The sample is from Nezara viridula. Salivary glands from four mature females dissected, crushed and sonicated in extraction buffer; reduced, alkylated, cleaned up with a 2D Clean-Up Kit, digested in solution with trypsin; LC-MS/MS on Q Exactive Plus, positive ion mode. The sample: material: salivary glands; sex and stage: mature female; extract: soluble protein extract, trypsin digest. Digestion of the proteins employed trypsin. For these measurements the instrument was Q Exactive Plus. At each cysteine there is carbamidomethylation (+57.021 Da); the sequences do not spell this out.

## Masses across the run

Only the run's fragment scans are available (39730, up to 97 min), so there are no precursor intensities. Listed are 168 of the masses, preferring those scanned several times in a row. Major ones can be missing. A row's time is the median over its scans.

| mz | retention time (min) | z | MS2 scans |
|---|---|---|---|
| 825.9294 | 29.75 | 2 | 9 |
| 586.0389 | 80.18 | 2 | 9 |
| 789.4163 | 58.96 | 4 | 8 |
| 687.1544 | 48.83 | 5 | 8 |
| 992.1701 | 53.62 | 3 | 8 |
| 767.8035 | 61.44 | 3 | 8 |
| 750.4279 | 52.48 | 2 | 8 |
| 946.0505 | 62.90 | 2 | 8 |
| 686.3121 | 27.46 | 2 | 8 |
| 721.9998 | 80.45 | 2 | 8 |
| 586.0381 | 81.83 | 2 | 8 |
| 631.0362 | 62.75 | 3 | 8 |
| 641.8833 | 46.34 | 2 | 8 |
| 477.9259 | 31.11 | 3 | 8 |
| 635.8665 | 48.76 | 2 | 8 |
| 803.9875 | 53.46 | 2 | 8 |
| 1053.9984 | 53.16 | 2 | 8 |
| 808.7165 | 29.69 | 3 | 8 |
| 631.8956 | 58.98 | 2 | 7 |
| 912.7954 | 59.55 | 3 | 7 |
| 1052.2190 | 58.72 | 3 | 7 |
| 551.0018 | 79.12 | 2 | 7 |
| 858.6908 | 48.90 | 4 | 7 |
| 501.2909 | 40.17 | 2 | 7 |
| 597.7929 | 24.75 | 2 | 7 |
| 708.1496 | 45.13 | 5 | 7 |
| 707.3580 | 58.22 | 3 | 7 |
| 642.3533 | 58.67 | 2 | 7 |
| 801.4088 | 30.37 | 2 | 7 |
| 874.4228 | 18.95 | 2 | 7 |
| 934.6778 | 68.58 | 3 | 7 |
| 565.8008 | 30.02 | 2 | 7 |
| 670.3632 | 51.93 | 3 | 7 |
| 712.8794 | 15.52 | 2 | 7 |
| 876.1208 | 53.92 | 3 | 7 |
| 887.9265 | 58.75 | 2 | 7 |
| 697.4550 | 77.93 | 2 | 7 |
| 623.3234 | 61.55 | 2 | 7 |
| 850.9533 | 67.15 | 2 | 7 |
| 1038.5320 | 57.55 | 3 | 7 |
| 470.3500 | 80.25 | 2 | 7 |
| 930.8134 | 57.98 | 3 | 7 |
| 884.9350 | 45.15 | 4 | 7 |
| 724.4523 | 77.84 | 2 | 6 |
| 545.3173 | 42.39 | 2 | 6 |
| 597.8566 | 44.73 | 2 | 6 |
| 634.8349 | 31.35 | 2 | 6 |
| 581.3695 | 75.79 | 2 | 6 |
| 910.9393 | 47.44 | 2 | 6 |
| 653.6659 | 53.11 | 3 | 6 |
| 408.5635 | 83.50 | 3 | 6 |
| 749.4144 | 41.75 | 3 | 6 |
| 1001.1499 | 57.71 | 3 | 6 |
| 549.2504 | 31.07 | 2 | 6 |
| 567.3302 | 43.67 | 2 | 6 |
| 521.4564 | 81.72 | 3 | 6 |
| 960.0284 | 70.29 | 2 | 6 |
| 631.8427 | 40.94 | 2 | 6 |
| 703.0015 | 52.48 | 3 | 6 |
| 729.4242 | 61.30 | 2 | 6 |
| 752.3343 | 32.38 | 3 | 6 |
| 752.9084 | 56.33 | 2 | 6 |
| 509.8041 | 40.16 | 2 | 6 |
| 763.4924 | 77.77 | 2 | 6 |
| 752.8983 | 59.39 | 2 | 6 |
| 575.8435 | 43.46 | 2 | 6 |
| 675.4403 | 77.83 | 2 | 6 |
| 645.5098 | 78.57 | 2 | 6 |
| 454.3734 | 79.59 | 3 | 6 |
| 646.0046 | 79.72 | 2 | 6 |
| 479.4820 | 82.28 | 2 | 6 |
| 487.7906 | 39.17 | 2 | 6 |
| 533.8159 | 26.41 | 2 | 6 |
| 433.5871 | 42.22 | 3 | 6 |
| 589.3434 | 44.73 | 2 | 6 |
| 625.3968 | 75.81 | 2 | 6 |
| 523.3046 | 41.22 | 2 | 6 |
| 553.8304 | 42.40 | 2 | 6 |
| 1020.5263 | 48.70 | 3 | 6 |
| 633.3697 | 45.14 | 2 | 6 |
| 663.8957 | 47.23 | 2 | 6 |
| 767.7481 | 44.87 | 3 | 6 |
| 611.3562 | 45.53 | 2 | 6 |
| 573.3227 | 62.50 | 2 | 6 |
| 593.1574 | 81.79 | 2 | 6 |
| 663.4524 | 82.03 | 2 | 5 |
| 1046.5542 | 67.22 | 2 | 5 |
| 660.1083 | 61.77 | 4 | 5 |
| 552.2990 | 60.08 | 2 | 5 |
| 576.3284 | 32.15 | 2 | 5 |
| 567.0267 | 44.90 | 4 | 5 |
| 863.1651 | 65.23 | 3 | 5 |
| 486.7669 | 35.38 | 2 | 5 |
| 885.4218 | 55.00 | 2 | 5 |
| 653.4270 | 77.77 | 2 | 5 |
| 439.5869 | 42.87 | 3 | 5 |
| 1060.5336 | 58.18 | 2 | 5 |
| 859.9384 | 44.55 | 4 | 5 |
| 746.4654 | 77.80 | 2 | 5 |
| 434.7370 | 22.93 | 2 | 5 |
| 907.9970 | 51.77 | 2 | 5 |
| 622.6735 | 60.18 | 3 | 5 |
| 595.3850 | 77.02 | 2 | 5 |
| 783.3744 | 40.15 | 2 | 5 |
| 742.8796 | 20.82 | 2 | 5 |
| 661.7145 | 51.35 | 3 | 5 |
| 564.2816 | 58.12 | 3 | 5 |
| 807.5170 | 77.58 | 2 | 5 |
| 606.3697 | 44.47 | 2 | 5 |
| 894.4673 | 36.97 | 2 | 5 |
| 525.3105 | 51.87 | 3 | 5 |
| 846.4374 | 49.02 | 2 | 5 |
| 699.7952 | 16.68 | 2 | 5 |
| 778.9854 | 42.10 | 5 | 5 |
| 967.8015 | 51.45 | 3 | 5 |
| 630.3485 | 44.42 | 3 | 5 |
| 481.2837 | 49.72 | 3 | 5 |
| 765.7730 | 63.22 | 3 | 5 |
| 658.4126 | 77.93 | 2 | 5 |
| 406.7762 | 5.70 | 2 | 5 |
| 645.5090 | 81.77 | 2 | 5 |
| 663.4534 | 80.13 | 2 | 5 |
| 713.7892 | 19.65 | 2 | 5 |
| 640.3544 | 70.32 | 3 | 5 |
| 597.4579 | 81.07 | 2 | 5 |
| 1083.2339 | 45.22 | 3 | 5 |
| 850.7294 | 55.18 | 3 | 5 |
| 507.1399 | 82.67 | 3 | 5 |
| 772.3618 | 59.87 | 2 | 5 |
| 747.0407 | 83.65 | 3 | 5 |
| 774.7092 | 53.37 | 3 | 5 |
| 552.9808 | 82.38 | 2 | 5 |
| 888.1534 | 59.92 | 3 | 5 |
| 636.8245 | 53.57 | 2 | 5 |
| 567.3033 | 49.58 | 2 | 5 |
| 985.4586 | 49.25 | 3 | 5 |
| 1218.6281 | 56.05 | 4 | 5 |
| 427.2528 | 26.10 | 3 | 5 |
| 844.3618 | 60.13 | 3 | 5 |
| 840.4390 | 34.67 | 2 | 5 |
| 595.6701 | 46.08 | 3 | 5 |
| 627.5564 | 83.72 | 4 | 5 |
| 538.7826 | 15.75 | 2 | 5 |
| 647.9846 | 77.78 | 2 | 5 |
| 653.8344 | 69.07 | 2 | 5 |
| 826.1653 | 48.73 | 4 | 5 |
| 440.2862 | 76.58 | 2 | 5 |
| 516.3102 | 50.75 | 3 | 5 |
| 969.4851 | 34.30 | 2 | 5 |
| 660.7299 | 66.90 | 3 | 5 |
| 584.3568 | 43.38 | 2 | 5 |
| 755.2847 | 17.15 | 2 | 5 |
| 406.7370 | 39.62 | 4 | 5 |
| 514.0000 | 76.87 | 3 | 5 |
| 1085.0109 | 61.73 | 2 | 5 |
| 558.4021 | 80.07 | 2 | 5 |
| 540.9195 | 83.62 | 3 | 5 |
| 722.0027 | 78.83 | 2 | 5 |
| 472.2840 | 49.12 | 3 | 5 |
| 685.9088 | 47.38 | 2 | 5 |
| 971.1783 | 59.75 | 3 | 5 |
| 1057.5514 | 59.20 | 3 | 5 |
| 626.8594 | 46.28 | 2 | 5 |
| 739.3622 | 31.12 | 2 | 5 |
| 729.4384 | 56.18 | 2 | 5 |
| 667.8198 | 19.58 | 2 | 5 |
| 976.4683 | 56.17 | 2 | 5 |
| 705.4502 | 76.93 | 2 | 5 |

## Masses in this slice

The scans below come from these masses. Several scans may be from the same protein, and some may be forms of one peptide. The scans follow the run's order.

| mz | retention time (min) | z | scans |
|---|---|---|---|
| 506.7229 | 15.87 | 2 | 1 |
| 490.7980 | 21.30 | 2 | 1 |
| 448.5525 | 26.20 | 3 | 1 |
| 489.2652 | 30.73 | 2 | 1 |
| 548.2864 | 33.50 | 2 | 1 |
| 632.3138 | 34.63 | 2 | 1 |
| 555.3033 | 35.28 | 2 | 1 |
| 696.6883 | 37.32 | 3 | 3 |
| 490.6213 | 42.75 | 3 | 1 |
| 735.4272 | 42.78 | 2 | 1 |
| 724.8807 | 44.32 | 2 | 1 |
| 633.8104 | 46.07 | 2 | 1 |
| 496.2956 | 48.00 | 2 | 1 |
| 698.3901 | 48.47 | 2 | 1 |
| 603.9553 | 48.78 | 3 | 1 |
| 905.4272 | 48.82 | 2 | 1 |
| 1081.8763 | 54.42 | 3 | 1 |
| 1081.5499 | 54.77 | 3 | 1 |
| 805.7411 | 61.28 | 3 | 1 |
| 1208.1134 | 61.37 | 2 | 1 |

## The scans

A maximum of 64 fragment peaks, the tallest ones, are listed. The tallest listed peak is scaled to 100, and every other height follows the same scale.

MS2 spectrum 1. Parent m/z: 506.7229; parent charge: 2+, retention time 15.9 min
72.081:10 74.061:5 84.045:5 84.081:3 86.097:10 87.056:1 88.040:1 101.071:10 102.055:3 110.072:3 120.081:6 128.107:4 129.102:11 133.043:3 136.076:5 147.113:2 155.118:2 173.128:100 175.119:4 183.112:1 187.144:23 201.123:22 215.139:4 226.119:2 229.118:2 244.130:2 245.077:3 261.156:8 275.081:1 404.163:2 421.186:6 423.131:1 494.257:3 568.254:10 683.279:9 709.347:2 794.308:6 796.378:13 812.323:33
Candidate: TVEDFCNK
Probability: 99%
Fragment annotation:
- y1, 147.113
- y2, 261.156
- y3, 421.186
- y4, 568.254
- y5, 683.279
- y6, 812.323
- b2, 201.123
- y1-18, 129.102
- y2-17, 244.130
- y3-17, 404.163
- y6-18, 794.308
- b2-18, 183.112
- a1, 74.061
- a2, 173.128
- internal VE, 229.118
- internal ED, 245.077
- internal CN, 275.081
- internal DFC, 423.131
- Imm-V, 72.081
- Imm-E-18, 84.045
- Imm-K-17, 84.081
- Imm-N, 87.056
- Imm-D, 88.040
- Imm-E, 102.055
- Imm-F, 120.081
- Imm-C(cam), 133.043

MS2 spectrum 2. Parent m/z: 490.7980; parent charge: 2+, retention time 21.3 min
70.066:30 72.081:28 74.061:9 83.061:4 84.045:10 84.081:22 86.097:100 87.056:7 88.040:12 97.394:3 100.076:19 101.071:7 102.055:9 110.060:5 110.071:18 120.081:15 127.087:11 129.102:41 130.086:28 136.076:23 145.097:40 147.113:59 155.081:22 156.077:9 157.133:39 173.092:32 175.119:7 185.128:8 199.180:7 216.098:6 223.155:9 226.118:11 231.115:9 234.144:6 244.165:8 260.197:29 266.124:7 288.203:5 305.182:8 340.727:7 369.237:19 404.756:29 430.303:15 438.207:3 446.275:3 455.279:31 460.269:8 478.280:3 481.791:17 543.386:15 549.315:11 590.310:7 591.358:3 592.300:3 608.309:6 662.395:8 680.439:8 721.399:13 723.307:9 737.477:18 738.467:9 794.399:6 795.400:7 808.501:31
Candidate: ATAGHLGLLK
Probability: 99%
Fragment annotation:
- y1, 147.113
- y2, 260.197
- y4, 430.303
- y5, 543.386
- y6, 680.439
- y6^2, 340.727
- y7^2, 369.237
- y8, 808.501
- y8^2, 404.756
- y9^2, 455.279
- b2, 173.092
- b5, 438.207
- b7, 608.309
- b8, 721.399
- y1-18, 129.102
- y1-17, 130.086
- y9-18^2, 446.275
- b2-18, 155.081
- b3-18, 226.118
- b7-18, 590.310
- a2, 145.097
- p-18^2, 481.791
- internal AGH, 266.124
- Imm-T, 74.061
- Imm-K-17, 84.081
- Imm-L/I, 86.097
- Imm-H, 110.071

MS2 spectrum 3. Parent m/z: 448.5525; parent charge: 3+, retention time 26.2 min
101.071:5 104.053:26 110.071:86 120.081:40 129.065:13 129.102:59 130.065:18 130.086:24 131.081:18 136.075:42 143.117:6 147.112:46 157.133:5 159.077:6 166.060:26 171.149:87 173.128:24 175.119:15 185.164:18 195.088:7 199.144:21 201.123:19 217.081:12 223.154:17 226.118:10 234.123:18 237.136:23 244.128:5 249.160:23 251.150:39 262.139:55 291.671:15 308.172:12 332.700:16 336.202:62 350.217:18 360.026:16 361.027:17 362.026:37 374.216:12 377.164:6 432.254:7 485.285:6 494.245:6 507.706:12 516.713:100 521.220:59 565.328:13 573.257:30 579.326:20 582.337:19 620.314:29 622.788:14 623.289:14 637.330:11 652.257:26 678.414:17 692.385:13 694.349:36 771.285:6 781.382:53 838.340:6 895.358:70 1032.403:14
Candidate: VVIHGWMGSDDK
Probability: 99%
Fragment annotation:
- y1, 147.112
- y2, 262.139
- y3, 377.164
- y5, 521.220
- y6, 652.257
- y7, 838.340
- y8, 895.358
- y9^2, 516.713
- y10^2, 573.257
- y11^2, 622.788
- b2, 199.144
- b6, 692.385
- y1-18, 129.102
- y1-17, 130.086
- y2-18, 244.128
- y9-18^2, 507.706
- a2, 171.149
- internal HG, 195.088
- internal IH-28, 223.154
- internal IH, 251.150
- internal IHG, 308.172
- internal VIH, 350.217
- Imm-M, 104.053
- Imm-H, 110.071
- y11^2 M+1, 623.289

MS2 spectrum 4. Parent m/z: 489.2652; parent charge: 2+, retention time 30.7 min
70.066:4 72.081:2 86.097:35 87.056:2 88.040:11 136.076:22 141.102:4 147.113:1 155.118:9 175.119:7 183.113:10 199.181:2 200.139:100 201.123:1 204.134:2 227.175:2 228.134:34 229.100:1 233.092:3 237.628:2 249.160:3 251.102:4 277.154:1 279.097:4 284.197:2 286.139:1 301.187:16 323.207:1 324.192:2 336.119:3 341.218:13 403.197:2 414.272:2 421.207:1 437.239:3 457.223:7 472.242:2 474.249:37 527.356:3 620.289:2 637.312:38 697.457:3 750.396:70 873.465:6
Candidate: NILYPMAR
Probability: 99%
Fragment annotation:
- y1, 175.119
- y4, 474.249
- y4^2, 237.628
- y5, 637.312
- y6, 750.396
- b2, 228.134
- b3, 341.218
- y4-17, 457.223
- y5-17, 620.289
- b3-18, 323.207
- b3-17, 324.192
- a1, 87.056
- a2, 200.139
- internal IL-28, 199.181
- internal IL, 227.175
- internal PM, 229.100
- internal LY-28, 249.160
- internal LY, 277.154
- Imm-P, 70.066
- Imm-L/I, 86.097
- Imm-Y, 136.076
Probable co-eluting peptide: YDGIILPGK (2+, m/z 488.28): y1 147.113, y2 204.134, b2 279.097, y3 301.187, b3 336.119, y4 414.272, y5 527.356, y7 697.457

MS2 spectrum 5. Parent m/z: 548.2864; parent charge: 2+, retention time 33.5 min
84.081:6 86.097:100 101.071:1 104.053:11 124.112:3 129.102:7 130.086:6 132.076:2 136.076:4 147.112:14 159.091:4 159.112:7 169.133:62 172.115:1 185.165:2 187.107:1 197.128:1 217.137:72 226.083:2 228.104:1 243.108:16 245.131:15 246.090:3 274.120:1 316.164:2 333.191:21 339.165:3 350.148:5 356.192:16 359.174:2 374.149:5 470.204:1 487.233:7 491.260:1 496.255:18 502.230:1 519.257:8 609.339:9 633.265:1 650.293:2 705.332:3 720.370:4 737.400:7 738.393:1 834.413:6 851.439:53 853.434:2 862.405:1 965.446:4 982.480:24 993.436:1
Candidate: IMNQLYWK
Probability: 99%
Fragment annotation:
- y1, 147.112
- y2, 333.191
- y3, 496.255
- y4, 609.339
- y5, 737.400
- y6, 851.439
- y7, 982.480
- b2, 245.131
- b3, 359.174
- b4, 487.233
- y1-18, 129.102
- y1-17, 130.086
- y2-17, 316.164
- y5-17, 720.370
- y6-17, 834.413
- y7-17, 965.446
- b4-17, 470.204
- a2, 217.137
- internal NQ, 243.108
- internal MN, 246.090
- internal YW, 350.148
- internal NQL, 356.192
- internal MNQ, 374.149
- internal NQLY, 519.257
- Imm-K-17, 84.081
- Imm-L/I, 86.097
- Imm-Q, 101.071
- Imm-M, 104.053
- Imm-Y, 136.076
- Imm-W, 159.091

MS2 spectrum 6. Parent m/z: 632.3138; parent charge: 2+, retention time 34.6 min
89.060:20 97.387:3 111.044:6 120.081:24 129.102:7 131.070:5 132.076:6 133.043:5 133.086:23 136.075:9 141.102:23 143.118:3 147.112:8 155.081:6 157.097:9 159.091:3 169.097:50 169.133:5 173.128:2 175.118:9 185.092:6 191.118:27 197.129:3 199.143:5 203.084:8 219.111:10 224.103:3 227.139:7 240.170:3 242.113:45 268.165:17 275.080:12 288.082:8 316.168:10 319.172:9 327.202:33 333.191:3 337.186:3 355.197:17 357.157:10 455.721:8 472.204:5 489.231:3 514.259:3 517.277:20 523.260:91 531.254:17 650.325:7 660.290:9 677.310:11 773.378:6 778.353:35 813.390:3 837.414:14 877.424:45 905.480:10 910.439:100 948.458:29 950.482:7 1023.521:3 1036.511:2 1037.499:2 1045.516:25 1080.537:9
Candidate: AFPAVTCPSWK
Probability: 99%
Fragment annotation:
- y1, 147.112
- y2, 333.191
- y4, 517.277
- y5, 677.310
- y6, 778.353
- y7, 877.424
- y8, 948.458
- y9, 1045.516
- y9^2, 523.260
- b2, 219.111
- b3, 316.168
- y1-18, 129.102
- y5-17, 660.290
- y9-18^2, 514.259
- a2, 191.118
- internal PAV, 268.165
- Imm-F, 120.081
- Imm-C(cam), 133.043
- Imm-W, 159.091

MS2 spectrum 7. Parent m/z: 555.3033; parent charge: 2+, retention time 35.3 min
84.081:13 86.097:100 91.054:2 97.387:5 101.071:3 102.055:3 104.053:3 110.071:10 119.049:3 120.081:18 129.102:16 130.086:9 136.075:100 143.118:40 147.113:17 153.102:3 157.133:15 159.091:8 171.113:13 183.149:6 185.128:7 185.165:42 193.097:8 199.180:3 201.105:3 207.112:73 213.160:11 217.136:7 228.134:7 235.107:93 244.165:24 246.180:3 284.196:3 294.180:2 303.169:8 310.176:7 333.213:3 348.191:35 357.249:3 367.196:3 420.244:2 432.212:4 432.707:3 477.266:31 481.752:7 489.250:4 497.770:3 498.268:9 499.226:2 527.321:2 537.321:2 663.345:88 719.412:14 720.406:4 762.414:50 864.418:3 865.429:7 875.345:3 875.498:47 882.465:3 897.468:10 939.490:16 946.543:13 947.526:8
Candidate: YALVWGSSVK
Probability: 99%
Fragment annotation:
- y1, 147.113
- y2, 246.180
- y3, 333.213
- y4, 420.244
- y5, 477.266
- y6, 663.345
- y7, 762.414
- y8, 875.498
- y9, 946.543
- b2, 235.107
- b3, 348.191
- b8, 864.418
- y1-18, 129.102
- y1-17, 130.086
- a2, 207.112
- internal AL-28, 157.133
- internal AL, 185.128
- internal LV-28, 185.165
- internal LV, 213.160
- internal ALV, 284.196
- Imm-K-17, 84.081
- Imm-L/I, 86.097
- Imm-Y, 136.075
- Imm-W, 159.091

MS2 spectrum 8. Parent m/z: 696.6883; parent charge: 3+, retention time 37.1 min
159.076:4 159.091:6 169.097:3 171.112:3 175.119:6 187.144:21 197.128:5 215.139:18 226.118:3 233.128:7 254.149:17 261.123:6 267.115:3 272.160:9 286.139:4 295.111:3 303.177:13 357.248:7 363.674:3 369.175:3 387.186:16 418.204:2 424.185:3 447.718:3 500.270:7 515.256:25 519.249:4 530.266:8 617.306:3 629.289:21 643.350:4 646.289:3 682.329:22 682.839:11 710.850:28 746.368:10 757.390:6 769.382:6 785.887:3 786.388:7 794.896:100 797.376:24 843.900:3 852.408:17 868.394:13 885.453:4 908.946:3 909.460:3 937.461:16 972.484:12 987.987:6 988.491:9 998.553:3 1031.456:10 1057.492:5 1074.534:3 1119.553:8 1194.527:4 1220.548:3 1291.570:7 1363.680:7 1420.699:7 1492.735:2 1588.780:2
Candidate: ITGLDPAGPFFSQNKPNER
Probability: 99%
Fragment annotation:
- y1, 175.119
- y3, 418.204
- y4, 515.256
- y5, 643.350
- y6, 757.390
- y7, 885.453
- y8, 972.484
- y9, 1119.553
- y11, 1363.680
- y12, 1420.699
- y12^2, 710.850
- y13^2, 746.368
- y14, 1588.780
- y14^2, 794.896
- y15^2, 852.408
- y16^2, 908.946
- y17^2, 937.461
- y18^2, 987.987
- b2, 215.139
- b3, 272.160
- b5, 500.270
- y14-18^2, 785.887
- y14-17^2, 786.388
- y15-17^2, 843.900
- b2-18, 197.128
- b3-18, 254.149
- a2, 187.144
- internal TG, 159.076
- internal PA, 169.097
- internal GL, 171.112
- internal PAG, 226.118
- internal GLD, 286.139
- internal TGLD, 387.186
- internal PAGPFF, 617.306
- y18^2 M+1, 988.491

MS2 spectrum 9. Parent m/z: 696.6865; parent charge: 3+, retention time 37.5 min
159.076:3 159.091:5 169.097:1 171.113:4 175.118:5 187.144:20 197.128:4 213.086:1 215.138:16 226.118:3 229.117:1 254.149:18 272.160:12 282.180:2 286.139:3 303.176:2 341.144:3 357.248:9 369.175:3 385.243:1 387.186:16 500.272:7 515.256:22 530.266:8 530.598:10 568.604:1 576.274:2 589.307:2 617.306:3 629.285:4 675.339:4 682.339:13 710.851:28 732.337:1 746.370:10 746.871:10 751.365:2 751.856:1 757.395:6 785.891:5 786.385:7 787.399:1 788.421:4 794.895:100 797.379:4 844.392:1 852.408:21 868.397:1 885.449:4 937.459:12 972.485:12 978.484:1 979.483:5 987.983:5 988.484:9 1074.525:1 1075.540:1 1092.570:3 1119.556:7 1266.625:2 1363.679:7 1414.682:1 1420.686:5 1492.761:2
Same precursor as scan 8 and at about the same time. Recurring here: scan 8's y11, y12, y12^2, y13^2, y14^2, y15^2, y17^2 and y18^2.
Candidate: ITGLDPAGPFFSQNKPNER
Probability: 99%
Fragment annotation:
- y1, 175.118
- y4, 515.256
- y6, 757.395
- y7, 885.449
- y8, 972.485
- y9, 1119.556
- y10, 1266.625
- y11, 1363.679
- y11^2, 682.339
- y12, 1420.686
- y12^2, 710.851
- y13^2, 746.370
- y14^2, 794.895
- y15^2, 852.408
- y17^2, 937.459
- y18^2, 987.983
- b2, 215.138
- b3, 272.160
- b4, 385.243
- b5, 500.272
- b15^2, 787.399
- y14-18^2, 785.891
- y14-17^2, 786.385
- y18-17^2, 979.483
- b2-18, 197.128
- b3-18, 254.149
- a2, 187.144
- a4, 357.248
- internal TG, 159.076
- internal PA, 169.097
- internal GL, 171.113
- internal DP, 213.086
- internal PAG, 226.118
- internal LD, 229.117
- internal GLD, 286.139
- internal PNE, 341.144
- internal TGLD, 387.186
- internal PAGPFF, 617.306
- y13^2 M+1, 746.871
- y18^2 M+1, 988.484

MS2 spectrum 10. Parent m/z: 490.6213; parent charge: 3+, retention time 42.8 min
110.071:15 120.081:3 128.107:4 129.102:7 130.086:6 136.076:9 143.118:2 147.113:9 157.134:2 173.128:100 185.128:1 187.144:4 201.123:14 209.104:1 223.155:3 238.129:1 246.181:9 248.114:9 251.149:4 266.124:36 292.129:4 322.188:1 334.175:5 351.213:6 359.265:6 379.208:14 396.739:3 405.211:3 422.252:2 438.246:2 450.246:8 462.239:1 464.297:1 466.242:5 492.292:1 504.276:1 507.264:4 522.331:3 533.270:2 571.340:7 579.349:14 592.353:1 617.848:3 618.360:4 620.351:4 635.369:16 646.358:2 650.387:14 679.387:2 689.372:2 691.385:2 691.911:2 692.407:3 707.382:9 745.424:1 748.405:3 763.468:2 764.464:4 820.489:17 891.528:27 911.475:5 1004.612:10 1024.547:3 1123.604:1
Candidate: SLGAHIAGLAGYLVK
Probability: 99%
Fragment annotation:
- y1, 147.113
- y2, 246.181
- y3, 359.265
- y4, 522.331
- y5, 579.349
- y6, 650.387
- y7, 763.468
- y8, 820.489
- y9, 891.528
- y10, 1004.612
- y11^2, 571.340
- y13^2, 635.369
- y14^2, 691.911
- b2, 201.123
- b5, 466.242
- b8, 707.382
- y1-18, 129.102
- y1-17, 130.086
- b8-18, 689.372
- a2, 173.128
- a5, 438.246
- a8, 679.387
- internal IA-28, 157.134
- internal IA, 185.128
- internal AH, 209.104
- internal HI-28, 223.155
- internal HI, 251.149
- internal GAH, 266.124
- internal AGY, 292.129
- internal AHI, 322.188
- internal GYL, 334.175
- internal LGAH, 379.208
- internal LAGY, 405.211
- Imm-H, 110.071
- Imm-Y, 136.076
- y14^2 M+1, 692.407

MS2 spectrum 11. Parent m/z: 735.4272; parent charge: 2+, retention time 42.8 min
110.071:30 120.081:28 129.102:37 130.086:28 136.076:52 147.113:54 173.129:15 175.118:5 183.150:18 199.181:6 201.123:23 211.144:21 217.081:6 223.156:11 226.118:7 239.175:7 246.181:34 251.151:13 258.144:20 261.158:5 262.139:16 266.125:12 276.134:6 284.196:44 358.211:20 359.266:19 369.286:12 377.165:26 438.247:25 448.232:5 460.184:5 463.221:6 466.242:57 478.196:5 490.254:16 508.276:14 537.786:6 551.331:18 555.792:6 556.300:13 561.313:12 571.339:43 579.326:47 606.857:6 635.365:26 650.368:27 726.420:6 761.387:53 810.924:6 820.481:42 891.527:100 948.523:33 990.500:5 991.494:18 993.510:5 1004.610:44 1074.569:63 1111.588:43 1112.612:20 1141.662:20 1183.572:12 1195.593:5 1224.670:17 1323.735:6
The same neutral mass as scan 10, in a different charge state and at about the same time. The peaks in common include scan 10's b5, y1, y2, y3, y9, y10, y11^2 and y13^2.
Candidate: SLGAHIAGLAGYLVK
Probability: 99%
Fragment annotation:
- y1, 147.113
- y2, 246.181
- y3, 359.266
- y9, 891.527
- y10, 1004.610
- y11, 1141.662
- y11^2, 571.339
- y12^2, 606.857
- y13^2, 635.365
- b2, 201.123
- b3, 258.144
- b5, 466.242
- b6, 579.326
- b7, 650.368
- b11, 948.523
- b12, 1111.588
- b12^2, 556.300
- b13, 1224.670
- b14, 1323.735
- y1-18, 129.102
- y1-17, 130.086
- b5-18, 448.232
- b6-18, 561.313
- a2, 173.129
- a5, 438.247
- a6, 551.331
- p-18^2, 726.420
- internal HI-28, 223.156
- internal HI, 251.151
- internal GAH, 266.125
- Imm-H, 110.071
- Imm-Y, 136.076

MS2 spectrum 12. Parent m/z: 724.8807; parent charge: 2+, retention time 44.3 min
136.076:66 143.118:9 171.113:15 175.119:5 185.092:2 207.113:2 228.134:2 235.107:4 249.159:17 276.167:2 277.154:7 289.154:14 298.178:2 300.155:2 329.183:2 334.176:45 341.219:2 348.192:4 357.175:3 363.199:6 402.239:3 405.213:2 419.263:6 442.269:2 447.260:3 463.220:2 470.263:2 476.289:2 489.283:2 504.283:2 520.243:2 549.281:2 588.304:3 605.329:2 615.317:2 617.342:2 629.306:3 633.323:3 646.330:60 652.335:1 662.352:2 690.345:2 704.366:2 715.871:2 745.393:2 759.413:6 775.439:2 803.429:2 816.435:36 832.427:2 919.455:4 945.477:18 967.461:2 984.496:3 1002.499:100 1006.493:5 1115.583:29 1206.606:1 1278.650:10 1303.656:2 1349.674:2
Candidate: VAYLGEGLPWSTR
Probability: 99%
Fragment annotation:
- y1, 175.119
- y2, 276.167
- y3, 363.199
- y4, 549.281
- y5, 646.330
- y6, 759.413
- y7, 816.435
- y8, 945.477
- y9, 1002.499
- y10, 1115.583
- y11, 1278.650
- y12, 1349.674
- b2, 171.113
- b3, 334.176
- b4, 447.260
- b5, 504.283
- b6, 633.323
- b7, 690.345
- b8, 803.429
- y5-17, 629.306
- y9-18, 984.496
- b6-18, 615.317
- a2, 143.118
- a4, 419.263
- a5, 476.289
- a6, 605.329
- a7, 662.352
- a8, 775.439
- p-18^2, 715.871
- internal AY-28, 207.113
- internal AY, 235.107
- internal YL-28, 249.159
- internal YL, 277.154
- internal LGE, 300.155
- internal AYL, 348.192
- internal LGEG, 357.175
- internal AYLG, 405.213
- internal YLGE, 463.220
- Imm-Y, 136.076

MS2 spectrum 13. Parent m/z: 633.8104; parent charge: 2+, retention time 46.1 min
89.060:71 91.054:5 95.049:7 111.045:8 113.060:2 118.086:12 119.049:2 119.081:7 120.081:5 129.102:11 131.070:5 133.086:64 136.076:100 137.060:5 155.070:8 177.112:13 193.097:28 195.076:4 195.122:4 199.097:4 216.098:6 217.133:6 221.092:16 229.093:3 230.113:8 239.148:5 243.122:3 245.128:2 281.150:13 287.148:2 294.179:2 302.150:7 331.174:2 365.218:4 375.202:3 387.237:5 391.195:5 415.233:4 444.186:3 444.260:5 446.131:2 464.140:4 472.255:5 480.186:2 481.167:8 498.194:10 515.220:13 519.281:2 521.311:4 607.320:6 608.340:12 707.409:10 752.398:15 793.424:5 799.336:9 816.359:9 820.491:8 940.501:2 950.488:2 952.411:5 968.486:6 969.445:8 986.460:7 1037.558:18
Candidate: TNNNAPFGLGYV
Probability: 99%
Fragment annotation:
- y1, 118.086
- y2, 281.150
- y7, 752.398
- b2, 216.098
- b4, 444.186
- b5, 515.220
- b8, 816.359
- b10, 986.460
- b5-17, 498.194
- b8-17, 799.336
- b10-17, 969.445
- internal PFG, 302.150
- internal FGLG, 375.202
- internal GLGY, 391.195
- internal PFGL, 415.233
- internal PFGLG, 472.255
- Imm-F, 120.081
- Imm-Y, 136.076
Probable co-eluting peptide: KVPGGALEESLLVSGVAFK (3+, m/z 634.36): y2 294.179, y3 365.218, y5 521.311, y6 608.340, y7 707.409, y8 820.491

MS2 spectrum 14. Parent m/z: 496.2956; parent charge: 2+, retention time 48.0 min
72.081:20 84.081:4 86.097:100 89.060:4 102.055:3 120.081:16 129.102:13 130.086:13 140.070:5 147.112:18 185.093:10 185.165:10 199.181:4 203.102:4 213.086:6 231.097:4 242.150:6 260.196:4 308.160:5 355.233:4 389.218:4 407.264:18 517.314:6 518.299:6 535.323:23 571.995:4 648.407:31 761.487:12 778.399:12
Candidate: ETLLQFLK
Probability: 99%
Fragment annotation:
- y1, 147.112
- y2, 260.196
- y3, 407.264
- y4, 535.323
- y5, 648.407
- y6, 761.487
- b2, 231.097
- y1-18, 129.102
- y1-17, 130.086
- y4-18, 517.314
- y4-17, 518.299
- b2-18, 213.086
- a1, 102.055
- a2, 203.102
- internal LQ, 242.150
- internal LLQ, 355.233
- internal LQF, 389.218
- Imm-K-17, 84.081
- Imm-L/I, 86.097
- Imm-F, 120.081

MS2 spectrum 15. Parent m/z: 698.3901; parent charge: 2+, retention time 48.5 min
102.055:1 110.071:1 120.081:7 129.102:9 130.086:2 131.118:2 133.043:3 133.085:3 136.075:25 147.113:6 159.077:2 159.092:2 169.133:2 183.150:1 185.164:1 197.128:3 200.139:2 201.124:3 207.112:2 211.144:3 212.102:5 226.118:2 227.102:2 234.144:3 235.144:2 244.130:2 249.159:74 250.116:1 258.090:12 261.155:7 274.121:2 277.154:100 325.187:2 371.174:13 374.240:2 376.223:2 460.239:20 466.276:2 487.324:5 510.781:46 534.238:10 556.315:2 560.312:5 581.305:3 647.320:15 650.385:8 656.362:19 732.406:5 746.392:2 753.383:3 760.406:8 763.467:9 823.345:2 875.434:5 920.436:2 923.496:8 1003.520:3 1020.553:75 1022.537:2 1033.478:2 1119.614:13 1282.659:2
Candidate: IYVPCIYLLNK
Probability: 99%
Fragment annotation:
- y1, 147.113
- y2, 261.155
- y3, 374.240
- y4, 487.324
- y5, 650.385
- y6, 763.467
- y7, 923.496
- y8, 1020.553
- y8^2, 510.781
- y9, 1119.614
- y9^2, 560.312
- b2, 277.154
- b3, 376.223
- b6, 746.392
- b8, 1022.537
- y1-18, 129.102
- y1-17, 130.086
- y2-17, 244.130
- y8-17, 1003.520
- a2, 249.159
- internal VP-28, 169.133
- internal VP, 197.128
- internal PC, 258.090
- internal CI, 274.121
- internal PCI, 371.174
- internal PCIY, 534.238
- internal PCIYL, 647.320
- internal PCIYLL, 760.406
- Imm-C(cam), 133.043
- Imm-Y, 136.075

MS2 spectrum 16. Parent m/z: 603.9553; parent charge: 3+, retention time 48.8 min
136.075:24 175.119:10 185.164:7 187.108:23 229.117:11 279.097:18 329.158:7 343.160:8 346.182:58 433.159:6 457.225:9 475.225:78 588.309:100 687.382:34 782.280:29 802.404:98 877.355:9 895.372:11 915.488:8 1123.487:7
Candidate: YDATTDDLIDVIEGNR
Probability: 99%
Fragment annotation:
- y1, 175.119
- y3, 346.182
- y4, 475.225
- y5, 588.309
- y6, 687.382
- y7, 802.404
- y8, 915.488
- b2, 279.097
- b7, 782.280
- b8, 895.372
- b10, 1123.487
- y3-17, 329.158
- b8-18, 877.355
- internal DL, 229.117
- internal TTDD, 433.159
- internal DDLI, 457.225
- Imm-Y, 136.075

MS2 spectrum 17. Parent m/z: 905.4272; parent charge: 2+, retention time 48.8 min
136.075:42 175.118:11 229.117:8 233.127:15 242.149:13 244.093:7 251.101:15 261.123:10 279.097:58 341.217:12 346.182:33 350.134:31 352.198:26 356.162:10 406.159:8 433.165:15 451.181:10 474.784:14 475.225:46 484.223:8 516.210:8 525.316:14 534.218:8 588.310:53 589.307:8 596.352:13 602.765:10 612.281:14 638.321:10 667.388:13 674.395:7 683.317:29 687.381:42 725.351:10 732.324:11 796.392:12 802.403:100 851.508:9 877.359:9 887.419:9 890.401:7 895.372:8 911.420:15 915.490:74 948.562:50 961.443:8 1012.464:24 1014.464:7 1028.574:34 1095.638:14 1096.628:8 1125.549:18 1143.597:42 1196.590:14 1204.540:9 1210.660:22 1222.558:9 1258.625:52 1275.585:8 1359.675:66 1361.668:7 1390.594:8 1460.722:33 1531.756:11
Same neutral mass as scan 16, at another charge and at about the same time. The peaks in common include scan 16's b8, y1, y3, y4, y5, y6, y7 and y8.
Candidate: YDATTDDLIDVIEGNR
Probability: 99%
Fragment annotation:
- y1, 175.118
- y3, 346.182
- y4, 475.225
- y5, 588.310
- y6, 687.381
- y7, 802.403
- y8, 915.490
- y9, 1028.574
- y10, 1143.597
- y11, 1258.625
- y12, 1359.675
- y13, 1460.722
- y14, 1531.756
- b2, 279.097
- b3, 350.134
- b4, 451.181
- b8, 895.372
- b11, 1222.558
- b5-18, 534.218
- b8-18, 877.359
- b11-18, 1204.540
- a2, 251.101
- internal DL, 229.117
- Imm-Y, 136.075

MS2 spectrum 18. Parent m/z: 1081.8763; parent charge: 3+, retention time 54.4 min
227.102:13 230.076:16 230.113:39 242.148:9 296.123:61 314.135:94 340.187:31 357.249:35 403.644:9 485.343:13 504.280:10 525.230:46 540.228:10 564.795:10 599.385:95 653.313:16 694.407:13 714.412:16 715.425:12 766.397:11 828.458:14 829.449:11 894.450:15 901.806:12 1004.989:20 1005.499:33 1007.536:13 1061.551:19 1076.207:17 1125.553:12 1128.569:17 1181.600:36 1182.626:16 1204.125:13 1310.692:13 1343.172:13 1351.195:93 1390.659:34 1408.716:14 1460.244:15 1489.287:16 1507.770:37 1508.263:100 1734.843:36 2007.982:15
Candidate: QTPTDPEILQISSVSSGLFDNWNN[+0.9840]NKPLK
Probability: 80%
Alternative assignments: QTPTDPEILQISSVSSGLFDNWNNN[+0.9840]KPLK 10%
The peaks do not settle the modification site.
Fragment annotation (top candidate):
- y3, 357.249
- y4, 485.343
- y5, 599.385
- y6, 714.412
- y7, 828.458
- y9, 1128.569
- y9^2, 564.795
- y11, 1390.659
- y15, 1734.843
- y18, 2007.982
- y21^2, 1181.600
- y24^2, 1351.195
- y25^2, 1408.716
- y27^2, 1507.770
- b2, 230.113
- b5-18, 525.230
- p-17^3, 1076.207
- internal PE, 227.102
- internal DN, 230.076
- internal LQ, 242.148
- internal PTD-18, 296.123
- internal PTD, 314.135
- internal PEI, 340.187
- internal PTDPE, 540.228
- internal PTDPEI, 653.313
- y27^2 M+1, 1508.263

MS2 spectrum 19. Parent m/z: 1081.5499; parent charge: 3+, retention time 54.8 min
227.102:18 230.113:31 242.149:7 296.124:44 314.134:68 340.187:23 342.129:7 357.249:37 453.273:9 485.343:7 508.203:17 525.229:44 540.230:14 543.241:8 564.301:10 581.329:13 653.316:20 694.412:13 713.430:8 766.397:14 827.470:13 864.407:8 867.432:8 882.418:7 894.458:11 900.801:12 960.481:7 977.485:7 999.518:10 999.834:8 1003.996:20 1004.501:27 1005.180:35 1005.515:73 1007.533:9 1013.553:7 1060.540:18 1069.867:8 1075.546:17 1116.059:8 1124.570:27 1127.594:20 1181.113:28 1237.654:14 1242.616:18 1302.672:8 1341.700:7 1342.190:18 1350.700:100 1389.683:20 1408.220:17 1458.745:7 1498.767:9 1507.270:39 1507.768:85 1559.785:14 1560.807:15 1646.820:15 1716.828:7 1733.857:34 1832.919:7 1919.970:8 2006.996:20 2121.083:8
Candidate: QTPTDPEILQISSVSSGLFDNWNNNKPLK
Probability: 99%
Fragment annotation:
- y3, 357.249
- y4, 485.343
- y6, 713.430
- y7, 827.470
- y8, 1013.553
- y9, 1127.594
- y9^2, 564.301
- y10, 1242.616
- y11, 1389.683
- y13, 1559.785
- y14, 1646.820
- y15, 1733.857
- y15^2, 867.432
- y16, 1832.919
- y17, 1919.970
- y17^2, 960.481
- y18, 2006.996
- y18^2, 1003.996
- y19^2, 1060.540
- y20^2, 1124.570
- y21^2, 1181.113
- y22^2, 1237.654
- y24^2, 1350.700
- y25^2, 1408.220
- y26^2, 1458.745
- y27^2, 1507.270
- y27^3, 1005.180
- b2, 230.113
- b5, 543.241
- b8, 882.418
- y15-17, 1716.828
- y20-17^2, 1116.059
- y24-18^2, 1341.700
- y24-17^2, 1342.190
- y27-17^2, 1498.767
- b5-18, 525.229
- b8-18, 864.407
- b9-18, 977.485
- p-18^3, 1075.546
- internal PE, 227.102
- internal LQ, 242.149
- internal PTD-18, 296.124
- internal PTD, 314.134
- internal PEI, 340.187
- internal DPE, 342.129
- internal PEIL, 453.273
- internal PTDPE, 540.230
- internal PEILQ, 581.329
- internal PTDPEI, 653.316
- internal PEILQI, 694.412
- y18^2 M+1, 1004.501
- y27^3 M+1, 1005.515
- y27^2 M+1, 1507.768

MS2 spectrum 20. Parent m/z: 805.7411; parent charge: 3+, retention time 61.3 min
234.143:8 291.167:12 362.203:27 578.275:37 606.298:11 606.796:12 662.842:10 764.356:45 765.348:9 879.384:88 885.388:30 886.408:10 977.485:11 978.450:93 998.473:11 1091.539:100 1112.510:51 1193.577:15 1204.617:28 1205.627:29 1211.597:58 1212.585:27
Candidate: EGLLDNQDINVIIVDWSEAGSK
Probability: 99%
Fragment annotation:
- y2, 234.143
- y3, 291.167
- y4, 362.203
- y6, 578.275
- y7, 764.356
- y8, 879.384
- y9, 978.450
- y10, 1091.539
- y11, 1204.617
- b8, 885.388
- b9, 998.473
- b10, 1112.510
- b11, 1211.597
- b11-18, 1193.577
- y11 M+1, 1205.627

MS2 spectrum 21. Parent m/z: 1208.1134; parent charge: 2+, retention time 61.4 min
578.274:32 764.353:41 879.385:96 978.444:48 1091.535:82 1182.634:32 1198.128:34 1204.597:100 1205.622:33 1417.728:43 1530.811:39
The same neutral mass as scan 20, in a different charge state and at about the same time. Shared peaks include scan 20's y6, y7, y8, y9 and y10.
Candidate: EGLLDNQDINVIIVDWSEAGSK
Probability: 90%
Fragment annotation:
- y6, 578.274
- y7, 764.353
- y8, 879.385
- y9, 978.444
- y10, 1091.535
- y13, 1417.728
- y14, 1530.811

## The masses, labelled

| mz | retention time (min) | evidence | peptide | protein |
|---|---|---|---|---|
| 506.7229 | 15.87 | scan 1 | TVEDFCNK | Protein farnesyltransferase subunit beta (A0A9P0HAX3) |
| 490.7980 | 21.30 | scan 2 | ATAGHLGLLK | Protein farnesyltransferase subunit beta (A0A9P0HAX3) |
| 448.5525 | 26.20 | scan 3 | VVIHGWMGSDDK | Lipase domain-containing protein (A0A9P0MX30) |
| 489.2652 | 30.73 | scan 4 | NILYPMAR | Lipase domain-containing protein (A0A9P0MX30) |
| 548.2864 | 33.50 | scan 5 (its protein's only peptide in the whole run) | IMNQLYWK | ATP8 (rests on one peptide) |
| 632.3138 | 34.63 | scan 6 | AFPAVTCPSWK | Lipase domain-containing protein (A0A9P0MX30) |
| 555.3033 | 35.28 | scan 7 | YALVWGSSVK | Protein farnesyltransferase subunit beta (A0A9P0HAX3) |
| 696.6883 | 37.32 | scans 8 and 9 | ITGLDPAGPFFSQNKPNER | Lipase domain-containing protein (A0A9P0MX30) |
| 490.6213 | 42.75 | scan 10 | SLGAHIAGLAGYLVK | Lipase domain-containing protein (A0A9P0MX30) |
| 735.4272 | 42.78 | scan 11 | SLGAHIAGLAGYLVK | Lipase domain-containing protein (A0A9P0MX30) |
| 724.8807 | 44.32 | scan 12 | VAYLGEGLPWSTR | Lipase domain-containing protein (A0A9P0MX30) |
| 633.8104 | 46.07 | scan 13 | TNNNAPFGLGYV | Lipase domain-containing protein (A0A9P0MX30) |
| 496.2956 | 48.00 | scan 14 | ETLLQFLK | Protein farnesyltransferase subunit beta (A0A9P0HAX3) |
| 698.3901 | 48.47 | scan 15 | IYVPCIYLLNK | Protein farnesyltransferase subunit beta (A0A9P0HAX3) |
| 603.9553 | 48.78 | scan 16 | YDATTDDLIDVIEGNR | Protein farnesyltransferase subunit beta (A0A9P0HAX3) |
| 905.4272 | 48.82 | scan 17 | YDATTDDLIDVIEGNR | Protein farnesyltransferase subunit beta (A0A9P0HAX3) |
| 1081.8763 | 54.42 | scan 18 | QTPTDPEILQISSVSSGLFDNWNN[+0.9840]NKPLK (site uncertain) | Lipase domain-containing protein (A0A9P0MX30) |
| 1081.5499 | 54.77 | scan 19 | QTPTDPEILQISSVSSGLFDNWNNNKPLK | Lipase domain-containing protein (A0A9P0MX30) |
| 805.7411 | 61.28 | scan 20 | EGLLDNQDINVIIVDWSEAGSK | Lipase domain-containing protein (A0A9P0MX30) |
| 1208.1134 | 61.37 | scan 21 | EGLLDNQDINVIIVDWSEAGSK | Lipase domain-containing protein (A0A9P0MX30) |

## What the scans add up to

- Scans 1, 2, 7, 14, 15, 16 and 17: 6 peptides of Protein farnesyltransferase subunit beta (NEZAVI_LOCUS8436, A0A9P0HAX3). These scans cover residues 172-179, 409-418, 528-554, 622-629 and 640-649 of its 673 residues.
- Scans 3, 4, 6, 8, 9, 10, 11, 12, 13, 18, 19, 20 and 21: 9 peptides of Lipase domain-containing protein (NEZAVI_LOCUS15157, A0A9P0MX30). These scans cover residues 57-97, 105-134, 168-182, 189-207, 275-285, 299-311 and 318-329 of its 329 residues.